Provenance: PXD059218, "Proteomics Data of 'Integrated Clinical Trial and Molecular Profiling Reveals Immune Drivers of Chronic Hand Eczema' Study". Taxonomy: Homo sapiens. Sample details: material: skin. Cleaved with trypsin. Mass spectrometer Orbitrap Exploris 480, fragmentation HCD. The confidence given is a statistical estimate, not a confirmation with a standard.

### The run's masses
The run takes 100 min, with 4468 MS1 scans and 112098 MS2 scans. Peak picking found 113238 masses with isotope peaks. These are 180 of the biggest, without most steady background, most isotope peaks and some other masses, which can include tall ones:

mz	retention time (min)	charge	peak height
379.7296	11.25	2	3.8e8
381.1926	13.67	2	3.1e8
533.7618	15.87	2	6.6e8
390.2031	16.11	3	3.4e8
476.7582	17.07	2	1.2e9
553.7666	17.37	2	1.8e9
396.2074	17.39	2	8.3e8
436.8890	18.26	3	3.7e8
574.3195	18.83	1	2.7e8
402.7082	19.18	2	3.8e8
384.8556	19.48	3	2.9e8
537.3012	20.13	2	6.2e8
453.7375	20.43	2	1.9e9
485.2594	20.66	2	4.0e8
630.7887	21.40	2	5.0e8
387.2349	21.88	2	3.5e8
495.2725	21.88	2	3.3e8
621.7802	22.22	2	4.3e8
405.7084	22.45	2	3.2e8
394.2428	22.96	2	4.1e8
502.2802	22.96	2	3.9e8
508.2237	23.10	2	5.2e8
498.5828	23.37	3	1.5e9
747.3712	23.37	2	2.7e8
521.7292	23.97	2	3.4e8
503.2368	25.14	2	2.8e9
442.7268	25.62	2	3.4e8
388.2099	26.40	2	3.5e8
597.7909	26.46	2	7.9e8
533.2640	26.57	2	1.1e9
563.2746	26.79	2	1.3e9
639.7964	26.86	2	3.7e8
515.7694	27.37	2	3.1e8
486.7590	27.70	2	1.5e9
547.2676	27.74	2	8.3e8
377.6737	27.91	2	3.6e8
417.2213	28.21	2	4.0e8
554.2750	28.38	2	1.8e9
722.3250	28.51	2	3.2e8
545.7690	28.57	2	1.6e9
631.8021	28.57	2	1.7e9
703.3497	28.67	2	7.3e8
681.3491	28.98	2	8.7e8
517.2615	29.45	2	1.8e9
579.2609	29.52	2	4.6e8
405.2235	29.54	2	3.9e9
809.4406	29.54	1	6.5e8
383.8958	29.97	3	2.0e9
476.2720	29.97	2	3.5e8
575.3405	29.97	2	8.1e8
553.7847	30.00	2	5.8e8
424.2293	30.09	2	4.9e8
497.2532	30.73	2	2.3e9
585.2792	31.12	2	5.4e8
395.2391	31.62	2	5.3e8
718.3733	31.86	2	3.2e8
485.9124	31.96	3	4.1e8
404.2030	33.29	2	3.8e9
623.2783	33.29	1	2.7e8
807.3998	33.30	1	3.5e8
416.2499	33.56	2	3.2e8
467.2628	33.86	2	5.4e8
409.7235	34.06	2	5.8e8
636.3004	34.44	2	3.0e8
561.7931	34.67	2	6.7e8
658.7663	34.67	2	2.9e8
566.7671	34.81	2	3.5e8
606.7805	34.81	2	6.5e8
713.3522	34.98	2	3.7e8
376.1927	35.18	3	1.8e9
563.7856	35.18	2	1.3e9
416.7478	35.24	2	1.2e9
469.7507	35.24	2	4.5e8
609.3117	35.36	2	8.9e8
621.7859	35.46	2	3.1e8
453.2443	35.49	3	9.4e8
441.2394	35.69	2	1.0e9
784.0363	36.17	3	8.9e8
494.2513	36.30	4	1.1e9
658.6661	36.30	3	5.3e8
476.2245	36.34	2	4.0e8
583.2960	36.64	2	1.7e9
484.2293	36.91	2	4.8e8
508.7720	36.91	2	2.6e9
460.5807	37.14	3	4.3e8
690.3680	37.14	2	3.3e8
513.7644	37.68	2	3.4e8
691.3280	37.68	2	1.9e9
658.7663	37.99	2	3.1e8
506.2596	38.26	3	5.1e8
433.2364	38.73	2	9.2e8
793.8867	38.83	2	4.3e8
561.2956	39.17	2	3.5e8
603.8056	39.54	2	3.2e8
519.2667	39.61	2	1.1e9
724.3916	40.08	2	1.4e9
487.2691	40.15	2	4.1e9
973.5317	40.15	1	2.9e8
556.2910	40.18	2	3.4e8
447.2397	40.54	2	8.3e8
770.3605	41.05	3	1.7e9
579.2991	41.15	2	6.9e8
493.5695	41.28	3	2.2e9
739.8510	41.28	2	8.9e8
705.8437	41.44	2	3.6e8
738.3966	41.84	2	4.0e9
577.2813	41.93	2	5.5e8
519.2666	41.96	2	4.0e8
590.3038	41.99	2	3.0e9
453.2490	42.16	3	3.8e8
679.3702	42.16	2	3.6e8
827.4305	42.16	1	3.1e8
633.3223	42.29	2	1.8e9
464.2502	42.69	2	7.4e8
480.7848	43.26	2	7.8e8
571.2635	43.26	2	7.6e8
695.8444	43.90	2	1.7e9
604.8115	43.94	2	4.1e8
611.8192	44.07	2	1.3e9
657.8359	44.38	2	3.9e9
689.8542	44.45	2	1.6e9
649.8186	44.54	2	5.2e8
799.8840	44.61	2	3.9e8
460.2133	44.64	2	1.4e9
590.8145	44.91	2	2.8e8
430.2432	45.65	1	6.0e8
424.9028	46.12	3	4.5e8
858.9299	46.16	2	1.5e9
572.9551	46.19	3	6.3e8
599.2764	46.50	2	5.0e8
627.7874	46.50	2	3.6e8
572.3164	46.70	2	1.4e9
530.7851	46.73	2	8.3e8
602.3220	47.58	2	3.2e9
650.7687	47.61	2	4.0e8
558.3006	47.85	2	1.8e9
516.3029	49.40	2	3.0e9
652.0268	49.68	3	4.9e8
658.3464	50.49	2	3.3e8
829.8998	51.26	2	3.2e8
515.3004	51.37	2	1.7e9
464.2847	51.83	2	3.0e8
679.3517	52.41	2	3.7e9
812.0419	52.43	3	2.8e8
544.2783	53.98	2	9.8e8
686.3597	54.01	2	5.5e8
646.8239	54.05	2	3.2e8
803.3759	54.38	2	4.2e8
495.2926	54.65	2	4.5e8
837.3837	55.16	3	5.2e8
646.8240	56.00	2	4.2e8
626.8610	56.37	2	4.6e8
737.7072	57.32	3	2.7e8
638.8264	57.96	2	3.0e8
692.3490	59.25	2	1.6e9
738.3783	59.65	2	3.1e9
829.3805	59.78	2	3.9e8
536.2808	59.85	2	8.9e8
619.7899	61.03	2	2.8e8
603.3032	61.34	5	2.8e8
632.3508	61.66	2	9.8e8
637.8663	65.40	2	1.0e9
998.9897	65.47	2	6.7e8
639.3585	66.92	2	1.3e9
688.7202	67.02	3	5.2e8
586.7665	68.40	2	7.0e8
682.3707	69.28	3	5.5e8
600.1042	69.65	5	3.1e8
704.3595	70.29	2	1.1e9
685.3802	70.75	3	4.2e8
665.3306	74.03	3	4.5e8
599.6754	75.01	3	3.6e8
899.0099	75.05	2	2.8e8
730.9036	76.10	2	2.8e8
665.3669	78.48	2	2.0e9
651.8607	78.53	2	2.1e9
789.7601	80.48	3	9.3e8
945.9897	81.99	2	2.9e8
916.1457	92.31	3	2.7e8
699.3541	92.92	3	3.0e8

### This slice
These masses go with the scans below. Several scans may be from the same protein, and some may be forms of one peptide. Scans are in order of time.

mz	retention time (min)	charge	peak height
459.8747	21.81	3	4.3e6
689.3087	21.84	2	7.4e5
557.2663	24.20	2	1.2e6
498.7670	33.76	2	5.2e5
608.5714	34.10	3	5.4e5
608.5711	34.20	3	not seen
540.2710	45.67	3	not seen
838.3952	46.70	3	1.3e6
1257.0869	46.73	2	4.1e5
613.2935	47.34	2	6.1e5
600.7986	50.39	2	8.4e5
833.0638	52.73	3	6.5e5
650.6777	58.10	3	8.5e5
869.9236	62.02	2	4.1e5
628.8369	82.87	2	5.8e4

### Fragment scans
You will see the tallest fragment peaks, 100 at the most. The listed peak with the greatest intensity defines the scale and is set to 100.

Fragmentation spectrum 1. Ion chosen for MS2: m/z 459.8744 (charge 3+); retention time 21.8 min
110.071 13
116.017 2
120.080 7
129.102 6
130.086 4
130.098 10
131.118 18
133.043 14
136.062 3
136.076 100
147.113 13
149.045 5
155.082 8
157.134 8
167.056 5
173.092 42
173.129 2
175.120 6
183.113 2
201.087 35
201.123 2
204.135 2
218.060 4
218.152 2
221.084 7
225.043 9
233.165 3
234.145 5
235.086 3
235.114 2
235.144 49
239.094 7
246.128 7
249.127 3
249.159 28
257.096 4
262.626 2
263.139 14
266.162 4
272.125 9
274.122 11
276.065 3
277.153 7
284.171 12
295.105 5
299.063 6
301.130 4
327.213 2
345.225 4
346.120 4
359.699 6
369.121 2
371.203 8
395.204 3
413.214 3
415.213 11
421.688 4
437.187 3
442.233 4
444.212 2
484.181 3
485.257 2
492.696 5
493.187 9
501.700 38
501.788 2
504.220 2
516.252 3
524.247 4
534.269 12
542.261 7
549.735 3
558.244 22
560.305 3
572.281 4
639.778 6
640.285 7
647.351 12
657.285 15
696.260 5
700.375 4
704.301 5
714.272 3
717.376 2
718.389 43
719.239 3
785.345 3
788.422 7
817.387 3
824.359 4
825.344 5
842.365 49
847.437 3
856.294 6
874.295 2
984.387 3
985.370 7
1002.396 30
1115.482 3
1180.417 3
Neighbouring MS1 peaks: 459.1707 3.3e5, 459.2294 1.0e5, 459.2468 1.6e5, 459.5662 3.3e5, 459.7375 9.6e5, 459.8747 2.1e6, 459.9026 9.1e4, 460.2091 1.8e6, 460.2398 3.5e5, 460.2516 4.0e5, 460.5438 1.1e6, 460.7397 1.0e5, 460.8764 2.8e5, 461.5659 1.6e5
Putative IDs:
  VYLC[Carbamidomethyl]GQDEEHK 99%
Identified fragments: 110.071 [imm(H)]; 129.102 [y1-H2O]; 130.086 [y1-NH3]; 133.043 [imm(C(cam))]; 136.076 [imm(Y)]; 147.113 [y1]; 218.060 [int(C[Carbamidomethyl]G)]; 235.144 [a2]; 246.128 [int(LC[Carbamidomethyl]-CO)]; 249.159 [int(YL-CO)]; 262.626 [y4-H2O^2+]; 263.139 [b2]; 266.162 [y2-H2O]; 274.122 [int(LC[Carbamidomethyl])]; 277.153 [int(YL)]; 284.171 [y2]; 346.120 [int(C[Carbamidomethyl]GQ)]; 395.204 [y3-H2O]; 413.214 [y3]; 421.688 [y7^2+]; 437.187 [int(YLC[Carbamidomethyl])]; 492.696 [y8-H2O^2+]; 493.187 [y8-NH3^2+]; 501.700 [y8^2+]; 524.247 [y4-H2O]; 542.261 [y4]; 549.735 [y9-NH3^2+]; 558.244 [y9^2+]; 639.778 [y10^2+]; 640.285 [y10^2+ isotope]; 657.285 [y5]; 704.301 [b6-NH3]; 785.345 [y6]; 824.359 [y7-H2O]; 825.344 [y7-NH3]; 842.365 [y7]; 984.387 [y8-H2O]; 985.370 [y8-NH3]; 1002.396 [y8]; 1115.482 [y9]

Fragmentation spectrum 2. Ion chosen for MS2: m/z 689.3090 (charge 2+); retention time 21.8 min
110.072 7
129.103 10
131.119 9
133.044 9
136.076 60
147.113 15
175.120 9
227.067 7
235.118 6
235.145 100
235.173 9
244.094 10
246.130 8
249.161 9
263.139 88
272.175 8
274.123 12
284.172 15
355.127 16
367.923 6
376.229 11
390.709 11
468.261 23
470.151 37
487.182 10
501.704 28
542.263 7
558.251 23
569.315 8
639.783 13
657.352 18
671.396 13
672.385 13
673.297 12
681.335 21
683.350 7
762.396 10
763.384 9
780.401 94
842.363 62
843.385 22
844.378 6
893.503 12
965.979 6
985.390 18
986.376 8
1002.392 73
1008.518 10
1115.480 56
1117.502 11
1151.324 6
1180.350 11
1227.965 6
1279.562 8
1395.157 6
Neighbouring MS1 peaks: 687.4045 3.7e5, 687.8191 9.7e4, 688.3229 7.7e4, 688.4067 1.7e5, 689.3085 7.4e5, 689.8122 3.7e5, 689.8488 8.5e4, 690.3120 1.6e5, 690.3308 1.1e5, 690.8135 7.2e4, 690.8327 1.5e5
The same neutral mass as scan 1, in a different charge state and at about the same time. Recurring here: that scan's y2, y4, y7, y8, y8^2+, y9, y9^2+ and y10^2+.
Putative IDs:
  VYLC[Carbamidomethyl]GQDEEHK 99%
Identified fragments: 110.072 [imm(H)]; 129.103 [y1-H2O]; 133.044 [imm(C(cam))]; 136.076 [imm(Y)]; 147.113 [y1]; 235.145 [a2]; 244.094 [int(QD)]; 246.130 [int(LC[Carbamidomethyl]-CO)]; 263.139 [b2]; 274.123 [int(LC[Carbamidomethyl])]; 284.172 [y2]; 376.229 [b3]; 501.704 [y8^2+]; 542.263 [y4]; 558.251 [y9^2+]; 639.783 [y10^2+]; 842.363 [y7]; 1002.392 [y8]; 1115.480 [y9]

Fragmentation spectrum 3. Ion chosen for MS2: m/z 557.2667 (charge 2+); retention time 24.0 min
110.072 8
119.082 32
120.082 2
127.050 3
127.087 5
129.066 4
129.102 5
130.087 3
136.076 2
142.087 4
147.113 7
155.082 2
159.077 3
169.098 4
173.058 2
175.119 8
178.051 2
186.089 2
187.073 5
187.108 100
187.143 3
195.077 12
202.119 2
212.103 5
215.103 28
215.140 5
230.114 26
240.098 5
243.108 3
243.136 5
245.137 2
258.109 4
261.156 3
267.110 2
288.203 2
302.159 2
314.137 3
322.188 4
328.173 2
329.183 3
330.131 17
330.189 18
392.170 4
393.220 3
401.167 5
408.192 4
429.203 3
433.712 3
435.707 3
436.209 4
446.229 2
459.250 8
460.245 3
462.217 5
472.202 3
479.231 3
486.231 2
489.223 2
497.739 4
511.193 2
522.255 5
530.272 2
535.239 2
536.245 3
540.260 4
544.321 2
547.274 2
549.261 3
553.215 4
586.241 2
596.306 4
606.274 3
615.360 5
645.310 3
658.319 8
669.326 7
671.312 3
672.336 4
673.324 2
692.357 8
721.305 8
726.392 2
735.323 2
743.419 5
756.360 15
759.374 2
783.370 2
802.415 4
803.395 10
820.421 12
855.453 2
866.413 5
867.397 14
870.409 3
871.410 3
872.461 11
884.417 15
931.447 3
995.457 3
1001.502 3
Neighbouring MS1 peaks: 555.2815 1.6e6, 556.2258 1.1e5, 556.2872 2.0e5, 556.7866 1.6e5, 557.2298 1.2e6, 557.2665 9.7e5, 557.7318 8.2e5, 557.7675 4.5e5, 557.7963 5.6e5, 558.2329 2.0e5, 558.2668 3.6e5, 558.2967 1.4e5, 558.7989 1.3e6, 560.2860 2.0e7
Putative IDs:
  TQQSFEM[Oxidation]VK 99%
Identified fragments: 120.082 [imm(F)]; 129.102 [y1-H2O]; 130.087 [y1-NH3]; 147.113 [y1]; 202.119 [a2]; 212.103 [b2-H2O]; 230.114 [b2]; 393.220 [y3]; 433.712 [y7-H2O^2+]; 497.739 [y8-H2O^2+]; 522.255 [y4]; 669.326 [y5]; 692.357 [y6-CH4SO]; 721.305 [b6]; 756.360 [y6]; 820.421 [y7-CH4SO]; 866.413 [y7-H2O]; 867.397 [y7-NH3]; 884.417 [y7]; 995.457 [y8-NH3]

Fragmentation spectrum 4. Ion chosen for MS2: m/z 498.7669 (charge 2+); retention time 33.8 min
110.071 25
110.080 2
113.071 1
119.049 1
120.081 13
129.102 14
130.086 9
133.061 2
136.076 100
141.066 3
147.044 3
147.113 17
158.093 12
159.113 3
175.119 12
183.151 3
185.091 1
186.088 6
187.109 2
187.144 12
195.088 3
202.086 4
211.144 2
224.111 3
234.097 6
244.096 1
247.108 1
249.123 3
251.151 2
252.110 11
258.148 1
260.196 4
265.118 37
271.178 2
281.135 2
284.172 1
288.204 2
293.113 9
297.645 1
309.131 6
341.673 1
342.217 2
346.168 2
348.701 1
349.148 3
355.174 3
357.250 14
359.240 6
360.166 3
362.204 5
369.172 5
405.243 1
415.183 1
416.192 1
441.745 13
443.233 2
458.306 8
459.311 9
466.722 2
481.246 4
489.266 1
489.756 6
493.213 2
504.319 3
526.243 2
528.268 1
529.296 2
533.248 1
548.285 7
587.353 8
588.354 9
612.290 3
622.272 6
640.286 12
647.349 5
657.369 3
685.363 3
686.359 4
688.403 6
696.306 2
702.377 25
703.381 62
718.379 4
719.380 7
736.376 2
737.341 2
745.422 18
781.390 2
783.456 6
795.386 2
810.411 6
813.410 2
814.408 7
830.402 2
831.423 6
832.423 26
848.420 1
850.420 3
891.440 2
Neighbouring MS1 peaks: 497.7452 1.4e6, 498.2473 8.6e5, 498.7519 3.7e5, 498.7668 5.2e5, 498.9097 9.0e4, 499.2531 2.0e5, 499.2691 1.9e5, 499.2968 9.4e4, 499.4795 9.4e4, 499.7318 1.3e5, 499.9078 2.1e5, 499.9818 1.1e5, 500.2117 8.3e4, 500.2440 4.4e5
Putative IDs:
  GGHGPSFPLK 99%
Identified fragments: 110.071 [imm(H)]; 120.081 [imm(F)]; 129.102 [y1-H2O]; 130.086 [y1-NH3]; 147.113 [y1]; 224.111 [a3]; 234.097 [b3-H2O]; 247.108 [b6^2+]; 252.110 [b3]; 260.196 [y2]; 281.135 [a4]; 309.131 [b4]; 357.250 [y3]; 360.166 [b8-H2O^2+]; 369.172 [b8^2+]; 441.745 [y8^2+]; 489.756 [precursor-H2O^2+]; 493.213 [b6]; 504.319 [y4]; 612.290 [a7]; 622.272 [b7-H2O]; 640.286 [b7]; 688.403 [y6]; 737.341 [b8]; 745.422 [y7]; 850.420 [b9]

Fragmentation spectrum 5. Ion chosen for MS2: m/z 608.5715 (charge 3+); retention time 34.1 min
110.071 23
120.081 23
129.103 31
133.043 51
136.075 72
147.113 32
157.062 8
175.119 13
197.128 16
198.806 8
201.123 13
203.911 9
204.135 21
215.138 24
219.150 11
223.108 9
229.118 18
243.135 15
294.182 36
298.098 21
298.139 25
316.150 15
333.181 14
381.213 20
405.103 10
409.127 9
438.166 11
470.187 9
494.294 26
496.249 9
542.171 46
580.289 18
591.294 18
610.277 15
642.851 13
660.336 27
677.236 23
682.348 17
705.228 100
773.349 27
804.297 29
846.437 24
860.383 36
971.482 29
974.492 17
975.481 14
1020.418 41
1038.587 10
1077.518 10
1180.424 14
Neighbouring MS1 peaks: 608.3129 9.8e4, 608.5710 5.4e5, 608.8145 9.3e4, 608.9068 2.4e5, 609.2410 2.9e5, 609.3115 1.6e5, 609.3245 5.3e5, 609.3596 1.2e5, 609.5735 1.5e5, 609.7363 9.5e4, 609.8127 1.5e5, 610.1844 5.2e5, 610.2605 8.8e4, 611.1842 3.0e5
Putative IDs:
  HC[Carbamidomethyl]EDYVC[Carbamidomethyl]SYNYEGK 99%
Identified fragments: 110.071 [imm(H)]; 129.103 [y1-H2O]; 133.043 [imm(C(cam))]; 136.075 [imm(Y)]; 147.113 [y1]; 204.135 [y2]; 298.098 [b2]; 316.150 [y3-NH3]; 333.181 [y3]; 409.127 [b3-H2O]; 496.249 [y4]; 542.171 [b4]; 610.277 [y5]; 677.236 [a5]; 705.228 [b5]; 773.349 [y6]; 804.297 [b6]; 860.383 [y7]; 1020.418 [y8]

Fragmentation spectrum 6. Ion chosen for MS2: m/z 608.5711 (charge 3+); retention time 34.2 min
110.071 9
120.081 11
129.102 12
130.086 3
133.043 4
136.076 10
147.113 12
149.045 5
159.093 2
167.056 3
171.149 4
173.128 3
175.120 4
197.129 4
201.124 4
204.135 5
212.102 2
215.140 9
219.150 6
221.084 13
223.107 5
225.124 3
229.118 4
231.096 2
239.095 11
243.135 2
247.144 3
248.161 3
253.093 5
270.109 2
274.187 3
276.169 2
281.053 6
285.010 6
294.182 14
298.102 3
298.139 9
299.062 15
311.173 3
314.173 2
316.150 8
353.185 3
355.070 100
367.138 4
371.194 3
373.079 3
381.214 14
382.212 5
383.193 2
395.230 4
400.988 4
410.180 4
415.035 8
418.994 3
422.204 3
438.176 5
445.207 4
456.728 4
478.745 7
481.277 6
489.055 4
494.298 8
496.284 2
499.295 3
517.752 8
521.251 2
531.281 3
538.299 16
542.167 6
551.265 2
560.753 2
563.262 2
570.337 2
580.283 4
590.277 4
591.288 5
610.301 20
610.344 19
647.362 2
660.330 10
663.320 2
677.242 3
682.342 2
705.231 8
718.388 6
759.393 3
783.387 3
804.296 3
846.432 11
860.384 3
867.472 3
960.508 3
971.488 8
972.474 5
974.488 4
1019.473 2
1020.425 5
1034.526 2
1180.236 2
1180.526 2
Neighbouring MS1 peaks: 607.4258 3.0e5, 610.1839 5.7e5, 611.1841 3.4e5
Same precursor as scan 5 and at about the same time. Recurring here: scan 5's b2, b4, b5, b6, y1, y2, y7 and y8.
Putative IDs:
  HC[Carbamidomethyl]EDYVC[Carbamidomethyl]SYNYEGK 90%
Identified fragments: 110.071 [imm(H)]; 129.102 [y1-H2O]; 130.086 [y1-NH3]; 133.043 [imm(C(cam))]; 136.076 [imm(Y)]; 147.113 [y1]; 204.135 [y2]; 298.102 [b2]; 316.150 [y3-NH3]; 542.167 [b4]; 705.231 [b5]; 804.296 [b6]; 860.384 [y7]; 1020.425 [y8]

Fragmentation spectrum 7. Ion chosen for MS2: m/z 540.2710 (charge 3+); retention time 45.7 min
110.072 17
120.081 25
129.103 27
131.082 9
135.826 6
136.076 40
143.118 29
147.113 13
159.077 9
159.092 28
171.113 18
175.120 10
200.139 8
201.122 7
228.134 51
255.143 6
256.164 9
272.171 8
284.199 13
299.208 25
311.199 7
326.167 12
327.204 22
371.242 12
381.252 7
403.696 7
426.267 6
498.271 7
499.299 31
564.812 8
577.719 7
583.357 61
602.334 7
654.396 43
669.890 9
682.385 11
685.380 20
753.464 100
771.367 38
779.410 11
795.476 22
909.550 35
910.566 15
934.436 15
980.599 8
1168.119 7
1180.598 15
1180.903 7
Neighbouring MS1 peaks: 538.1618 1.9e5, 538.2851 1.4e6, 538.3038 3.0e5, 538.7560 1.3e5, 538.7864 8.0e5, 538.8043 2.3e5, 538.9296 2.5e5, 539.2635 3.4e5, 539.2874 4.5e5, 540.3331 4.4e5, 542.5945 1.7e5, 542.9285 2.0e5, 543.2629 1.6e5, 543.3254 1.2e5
Putative IDs:
  ERIEQDYWQVPR 99%
Identified fragments: 136.076 [imm(Y)]; 159.092 [imm(W)]; 175.120 [y1]; 255.143 [y2-NH3]; 272.171 [y2]; 371.242 [y3]; 499.299 [y4]; 685.380 [y5]; 771.367 [b6]; 934.436 [b7]
Further peaks fit a co-eluting peptide: VAGVVAPTLPR (2+), giving 171.113 [b2]; 228.134 [b3]; 327.204 [b4]; 583.357 [y5]; 654.396 [y6]; 753.464 [y7]; 909.550 [y9]; 980.599 [y10]

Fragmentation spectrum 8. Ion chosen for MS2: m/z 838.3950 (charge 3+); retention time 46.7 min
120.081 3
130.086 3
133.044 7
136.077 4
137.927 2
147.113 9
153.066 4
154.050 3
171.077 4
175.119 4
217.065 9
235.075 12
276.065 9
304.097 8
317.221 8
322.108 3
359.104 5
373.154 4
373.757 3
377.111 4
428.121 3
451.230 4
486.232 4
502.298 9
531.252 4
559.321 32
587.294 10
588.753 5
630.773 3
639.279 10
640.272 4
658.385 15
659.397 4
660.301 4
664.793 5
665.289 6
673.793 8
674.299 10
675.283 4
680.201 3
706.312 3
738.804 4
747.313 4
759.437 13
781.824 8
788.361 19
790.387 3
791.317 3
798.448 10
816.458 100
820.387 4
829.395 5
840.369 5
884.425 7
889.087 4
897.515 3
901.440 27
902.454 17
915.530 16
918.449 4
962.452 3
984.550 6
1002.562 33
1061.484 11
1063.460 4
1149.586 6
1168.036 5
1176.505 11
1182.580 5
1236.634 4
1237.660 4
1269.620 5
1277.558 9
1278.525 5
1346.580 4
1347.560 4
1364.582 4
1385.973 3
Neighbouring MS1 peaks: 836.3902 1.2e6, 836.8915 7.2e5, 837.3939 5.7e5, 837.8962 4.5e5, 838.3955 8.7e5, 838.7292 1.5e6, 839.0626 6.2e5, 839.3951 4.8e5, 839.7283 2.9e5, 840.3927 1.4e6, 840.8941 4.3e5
Putative IDs:
  LPM[Oxidation]QTSNIC[Carbamidomethyl]DTSM[Oxidation]SVGTVGGQGIK 99%
Identified fragments: 130.086 [y1-NH3]; 133.044 [imm(C(cam))]; 147.113 [y1]; 217.065 [int(SM[Oxidation]-H2O)]; 235.075 [int(SM[Oxidation])]; 276.065 [int(C[Carbamidomethyl]D)]; 304.097 [int(SM[Oxidation]S-H2O)]; 317.221 [y3]; 322.108 [int(SM[Oxidation]S)]; 359.104 [int(C[Carbamidomethyl]DT-H2O)]; 373.154 [int(PM[Oxidation]Q)]; 377.111 [int(C[Carbamidomethyl]DT)]; 486.232 [b4]; 502.298 [y5]; 559.321 [y6]; 587.294 [b5]; 658.385 [y7]; 759.437 [y8]; 788.361 [b7]; 798.448 [y9-H2O]; 816.458 [y9]; 884.425 [b8-NH3]; 897.515 [y10-H2O]; 901.440 [b8]; 915.530 [y10]; 984.550 [y11-H2O]; 1002.562 [y11]; 1061.484 [b9]; 1149.586 [y12]; 1176.505 [b10]; 1236.634 [y13]; 1277.558 [b11]; 1346.580 [b12-H2O]; 1347.560 [b12-NH3]; 1364.582 [b12]

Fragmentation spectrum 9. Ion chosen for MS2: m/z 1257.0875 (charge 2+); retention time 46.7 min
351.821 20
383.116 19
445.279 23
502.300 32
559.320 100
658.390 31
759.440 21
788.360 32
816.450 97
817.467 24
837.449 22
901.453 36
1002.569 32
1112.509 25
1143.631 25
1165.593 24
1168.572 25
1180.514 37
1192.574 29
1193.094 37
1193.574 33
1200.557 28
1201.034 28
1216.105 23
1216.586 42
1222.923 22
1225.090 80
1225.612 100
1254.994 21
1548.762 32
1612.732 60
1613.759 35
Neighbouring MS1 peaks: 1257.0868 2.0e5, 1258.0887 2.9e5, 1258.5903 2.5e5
The same neutral mass as scan 8, at another charge and at about the same time. Recurring here: scan 8's b7, b8, y5, y6, y7, y8, y9 and y11.
Putative IDs:
  LPM[Oxidation]QTSNIC[Carbamidomethyl]DTSM[Oxidation]SVGTVGGQGIK 90%
Identified fragments: 445.279 [y4]; 502.300 [y5]; 559.320 [y6]; 658.390 [y7]; 759.440 [y8]; 788.360 [b7]; 816.450 [y9]; 837.449 [b8-CH4SO]; 901.453 [b8]; 1002.569 [y11]; 1112.509 [b10-CH4SO]; 1200.557 [y23^2+]; 1225.090 [precursor-CH4SO^2+]; 1612.732 [y16]

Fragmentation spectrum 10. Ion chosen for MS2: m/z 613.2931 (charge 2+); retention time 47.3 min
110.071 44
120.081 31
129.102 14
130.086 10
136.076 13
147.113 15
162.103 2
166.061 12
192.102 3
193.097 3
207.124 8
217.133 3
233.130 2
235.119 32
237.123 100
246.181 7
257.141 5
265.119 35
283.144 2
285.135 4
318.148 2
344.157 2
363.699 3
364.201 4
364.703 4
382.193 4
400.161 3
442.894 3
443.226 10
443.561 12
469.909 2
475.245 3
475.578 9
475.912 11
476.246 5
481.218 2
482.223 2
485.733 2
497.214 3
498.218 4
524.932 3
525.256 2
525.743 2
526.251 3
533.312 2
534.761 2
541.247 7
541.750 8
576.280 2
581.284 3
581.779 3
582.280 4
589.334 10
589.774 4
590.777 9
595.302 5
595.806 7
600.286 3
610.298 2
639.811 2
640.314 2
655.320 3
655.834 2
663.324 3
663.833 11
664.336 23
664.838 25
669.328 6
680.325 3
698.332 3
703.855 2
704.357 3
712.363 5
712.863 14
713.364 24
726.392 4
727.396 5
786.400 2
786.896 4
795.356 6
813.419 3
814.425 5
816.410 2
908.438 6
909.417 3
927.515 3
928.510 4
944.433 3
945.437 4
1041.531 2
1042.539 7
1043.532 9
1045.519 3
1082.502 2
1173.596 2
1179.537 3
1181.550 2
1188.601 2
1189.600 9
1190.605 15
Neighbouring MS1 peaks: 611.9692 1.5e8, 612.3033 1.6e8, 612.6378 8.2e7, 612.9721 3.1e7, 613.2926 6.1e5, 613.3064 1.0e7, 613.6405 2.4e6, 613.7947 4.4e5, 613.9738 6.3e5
Putative IDs:
  LGM[Oxidation]IDAFDEAK 90%
Identified fragments: 120.081 [imm(F)]; 129.102 [y1-H2O]; 130.086 [y1-NH3]; 147.113 [y1]; 318.148 [b3]; 680.325 [y6]; 795.356 [y7]; 908.438 [y8]; 944.433 [b9-CH4SO]; 945.437 [b9-CH4SO isotope]

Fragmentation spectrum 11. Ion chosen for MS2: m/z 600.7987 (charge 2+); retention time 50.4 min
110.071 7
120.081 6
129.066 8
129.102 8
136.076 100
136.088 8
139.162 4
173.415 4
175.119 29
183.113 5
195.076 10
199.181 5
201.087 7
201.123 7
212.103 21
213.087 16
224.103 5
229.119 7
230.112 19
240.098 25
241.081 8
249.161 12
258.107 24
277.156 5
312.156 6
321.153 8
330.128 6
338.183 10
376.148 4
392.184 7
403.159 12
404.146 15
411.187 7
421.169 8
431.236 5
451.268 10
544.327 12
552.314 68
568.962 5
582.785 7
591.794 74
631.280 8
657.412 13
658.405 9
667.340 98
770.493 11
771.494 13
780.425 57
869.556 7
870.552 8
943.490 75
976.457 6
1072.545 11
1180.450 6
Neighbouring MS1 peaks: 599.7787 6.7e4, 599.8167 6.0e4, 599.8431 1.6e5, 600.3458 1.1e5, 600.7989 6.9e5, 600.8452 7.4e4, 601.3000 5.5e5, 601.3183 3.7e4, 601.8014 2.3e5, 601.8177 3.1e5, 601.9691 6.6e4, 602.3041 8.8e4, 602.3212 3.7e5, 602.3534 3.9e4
Putative IDs:
  QEYLDTLYR 99%
Identified fragments: 136.076 [imm(Y)]; 175.119 [y1]; 201.123 [int(LD-CO)]; 229.119 [int(LD)]; 230.112 [a2]; 240.098 [b2-H2O]; 241.081 [b2-NH3]; 249.161 [int(YL-CO)]; 258.107 [b2]; 277.156 [int(YL)]; 321.153 [y2-NH3]; 338.183 [y2]; 392.184 [int(YLD)]; 403.159 [b3-H2O]; 404.146 [b3-NH3]; 421.169 [b3]; 451.268 [y3]; 552.314 [y4]; 591.794 [precursor-H2O^2+]; 631.280 [b5-H2O]; 667.340 [y5]; 780.425 [y6]; 943.490 [y7]
Further peaks fit a co-eluting peptide: EAEVLLLQQR (2+), giving 201.087 [b2]; 330.128 [b3]; 431.236 [y3]; 770.493 [y6]; 869.556 [y7]

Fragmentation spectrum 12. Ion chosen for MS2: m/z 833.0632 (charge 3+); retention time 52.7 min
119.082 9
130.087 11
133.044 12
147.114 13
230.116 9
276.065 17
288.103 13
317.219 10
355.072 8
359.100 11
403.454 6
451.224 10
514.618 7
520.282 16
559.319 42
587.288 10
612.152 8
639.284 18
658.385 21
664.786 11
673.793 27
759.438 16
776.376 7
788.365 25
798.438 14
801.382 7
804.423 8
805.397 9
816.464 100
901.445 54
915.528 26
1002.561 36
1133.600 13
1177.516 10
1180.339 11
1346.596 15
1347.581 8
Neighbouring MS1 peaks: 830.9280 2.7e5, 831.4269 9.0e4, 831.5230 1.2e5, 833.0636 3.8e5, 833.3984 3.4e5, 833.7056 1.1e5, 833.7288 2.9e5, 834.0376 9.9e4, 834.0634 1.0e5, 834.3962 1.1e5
Compared with scan 9, the neutral mass is about 15.99 Da lighter. The peaks in common include scan 9's b7, b8, y6, y7, y8, y9 and y11.
Putative IDs:
  LPM[Oxidation]QTSNIC[Carbamidomethyl]DTSMSVGTVGGQGIK 99%
Identified fragments: 130.087 [y1-NH3]; 133.044 [imm(C(cam))]; 147.114 [y1]; 230.116 [int(QT)]; 276.065 [int(C[Carbamidomethyl]D)]; 317.219 [y3]; 559.319 [y6]; 587.288 [b5]; 658.385 [y7]; 759.438 [y8]; 788.365 [b7]; 798.438 [y9-H2O]; 816.464 [y9]; 901.445 [b8]; 915.528 [y10]; 1002.561 [y11]; 1133.600 [y12]

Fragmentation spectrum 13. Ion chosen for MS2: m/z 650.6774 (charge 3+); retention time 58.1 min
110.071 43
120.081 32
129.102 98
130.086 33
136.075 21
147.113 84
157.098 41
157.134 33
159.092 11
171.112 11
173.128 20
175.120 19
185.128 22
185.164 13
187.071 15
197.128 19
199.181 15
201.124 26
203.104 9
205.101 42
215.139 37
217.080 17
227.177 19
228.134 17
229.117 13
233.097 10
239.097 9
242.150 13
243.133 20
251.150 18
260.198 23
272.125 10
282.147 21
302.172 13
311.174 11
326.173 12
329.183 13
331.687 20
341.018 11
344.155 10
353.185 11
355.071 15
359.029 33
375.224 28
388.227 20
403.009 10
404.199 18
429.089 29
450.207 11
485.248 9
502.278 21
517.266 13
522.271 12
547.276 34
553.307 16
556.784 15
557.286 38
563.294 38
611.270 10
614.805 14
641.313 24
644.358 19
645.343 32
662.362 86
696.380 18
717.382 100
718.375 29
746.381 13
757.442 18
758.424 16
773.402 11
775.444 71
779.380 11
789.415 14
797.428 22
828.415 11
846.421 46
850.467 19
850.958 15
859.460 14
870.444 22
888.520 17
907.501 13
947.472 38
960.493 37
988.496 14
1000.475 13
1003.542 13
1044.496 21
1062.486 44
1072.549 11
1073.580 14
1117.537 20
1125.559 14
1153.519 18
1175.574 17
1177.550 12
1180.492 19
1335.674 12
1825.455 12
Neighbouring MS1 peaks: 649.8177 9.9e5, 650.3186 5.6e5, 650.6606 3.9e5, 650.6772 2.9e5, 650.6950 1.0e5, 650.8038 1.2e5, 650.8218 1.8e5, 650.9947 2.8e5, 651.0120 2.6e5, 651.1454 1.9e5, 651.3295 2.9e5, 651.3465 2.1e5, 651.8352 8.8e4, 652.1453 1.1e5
Putative IDs:
  PNHTLVLLDTEGLGDVEK 99%
Identified fragments: 110.071 [imm(H)]; 129.102 [y1-H2O]; 130.086 [y1-NH3]; 147.113 [y1]; 228.134 [int(GLG)]; 272.125 [int(GDV)]; 282.147 [b5^2+]; 331.687 [b6^2+]; 375.224 [y3]; 388.227 [b7^2+]; 450.207 [b4]; 502.278 [b9^2+]; 547.276 [y5]; 563.294 [b5]; 644.358 [b6-H2O]; 645.343 [b6-NH3]; 662.362 [b6]; 717.382 [y7]; 757.442 [b7-H2O]; 758.424 [b7-NH3]; 775.444 [b7]; 828.415 [y8-H2O]; 846.421 [y8]; 888.520 [b8]; 947.472 [y9]; 1003.542 [b9]; 1044.496 [y10-H2O]; 1062.486 [y10]; 1175.574 [y11]

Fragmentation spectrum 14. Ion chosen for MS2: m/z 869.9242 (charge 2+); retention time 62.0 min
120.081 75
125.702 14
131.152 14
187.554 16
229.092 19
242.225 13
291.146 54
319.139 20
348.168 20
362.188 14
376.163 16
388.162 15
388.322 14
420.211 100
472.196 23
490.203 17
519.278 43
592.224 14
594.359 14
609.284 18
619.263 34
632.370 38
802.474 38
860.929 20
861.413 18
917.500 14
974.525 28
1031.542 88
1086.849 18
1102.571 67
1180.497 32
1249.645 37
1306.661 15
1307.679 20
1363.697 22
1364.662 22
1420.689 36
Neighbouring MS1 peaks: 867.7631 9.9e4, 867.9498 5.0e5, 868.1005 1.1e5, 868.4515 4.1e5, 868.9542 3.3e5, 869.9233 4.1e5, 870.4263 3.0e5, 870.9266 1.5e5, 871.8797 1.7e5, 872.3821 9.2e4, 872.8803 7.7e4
Putative IDs:
  NFGGGNTAWEEKTLSK 60%
Identified fragments: 120.081 [imm(F)]; 229.092 [int(GGN)]; 291.146 [a3]; 319.139 [b3]; 348.168 [a4]; 376.163 [b4]; 860.929 [precursor-H2O^2+]; 861.413 [precursor-NH3^2+]; 1306.661 [y11]; 1363.697 [y12]; 1420.689 [y13]

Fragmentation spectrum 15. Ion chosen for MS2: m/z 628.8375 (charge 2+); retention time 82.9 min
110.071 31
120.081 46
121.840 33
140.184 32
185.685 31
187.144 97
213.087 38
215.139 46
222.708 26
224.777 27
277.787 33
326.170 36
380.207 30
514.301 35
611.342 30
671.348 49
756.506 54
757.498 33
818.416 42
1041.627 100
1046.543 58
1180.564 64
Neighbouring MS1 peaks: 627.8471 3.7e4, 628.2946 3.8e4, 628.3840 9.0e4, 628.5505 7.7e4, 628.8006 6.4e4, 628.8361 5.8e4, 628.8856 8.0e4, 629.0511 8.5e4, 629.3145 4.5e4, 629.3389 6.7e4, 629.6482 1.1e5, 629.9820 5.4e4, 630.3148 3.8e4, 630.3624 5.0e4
Putative IDs:
  LPDIFSVYFR 90%
Identified fragments: 120.081 [imm(F)]; 326.170 [b3]; 671.348 [y5]; 818.416 [y6]; 1046.543 [y8]

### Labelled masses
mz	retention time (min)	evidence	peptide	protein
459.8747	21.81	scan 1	VYLC[Carbamidomethyl]GQDEEHK	DSC1
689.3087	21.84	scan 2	VYLC[Carbamidomethyl]GQDEEHK	DSC1
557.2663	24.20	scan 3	TQQSFEM[Oxidation]VK	DSC1
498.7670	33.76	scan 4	GGHGPSFPLK	XRCC5
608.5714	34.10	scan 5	HC[Carbamidomethyl]EDYVC[Carbamidomethyl]SYNYEGK	DSC1
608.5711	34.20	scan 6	HC[Carbamidomethyl]EDYVC[Carbamidomethyl]SYNYEGK	DSC1
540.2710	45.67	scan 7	ERIEQDYWQVPR	GBP6
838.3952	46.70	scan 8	LPM[Oxidation]QTSNIC[Carbamidomethyl]DTSM[Oxidation]SVGTVGGQGIK	DSC1
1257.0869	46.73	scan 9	LPM[Oxidation]QTSNIC[Carbamidomethyl]DTSM[Oxidation]SVGTVGGQGIK	DSC1
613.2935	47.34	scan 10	LGM[Oxidation]IDAFDEAK	SERPINB8
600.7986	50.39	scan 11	QEYLDTLYR	EIF3E
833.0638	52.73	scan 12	LPM[Oxidation]QTSNIC[Carbamidomethyl]DTSMSVGTVGGQGIK	DSC1
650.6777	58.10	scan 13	PNHTLVLLDTEGLGDVEK	GBP6 (or a close relative)
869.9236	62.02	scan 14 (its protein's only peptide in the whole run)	NFGGGNTAWEEKTLSK (uncertain)	CRELD2, if the peptide is right (rests on one peptide)
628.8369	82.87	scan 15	LPDIFSVYFR	TRIP12

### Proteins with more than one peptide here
- Scans 1, 2, 3, 5, 6, 8, 9 and 12: 4 peptides of Desmocollin-1 (DSC1, Q08554). These scans cover residues 752-784 and 831-855 of its 894 residues.
- Scans 7 and 13: 2 peptides of Guanylate-binding protein 6 (GBP6, Q6ZN66). These scans cover residues 89-106 and 440-451 of its 633 residues. 1 of the peptides could also come from a close relative.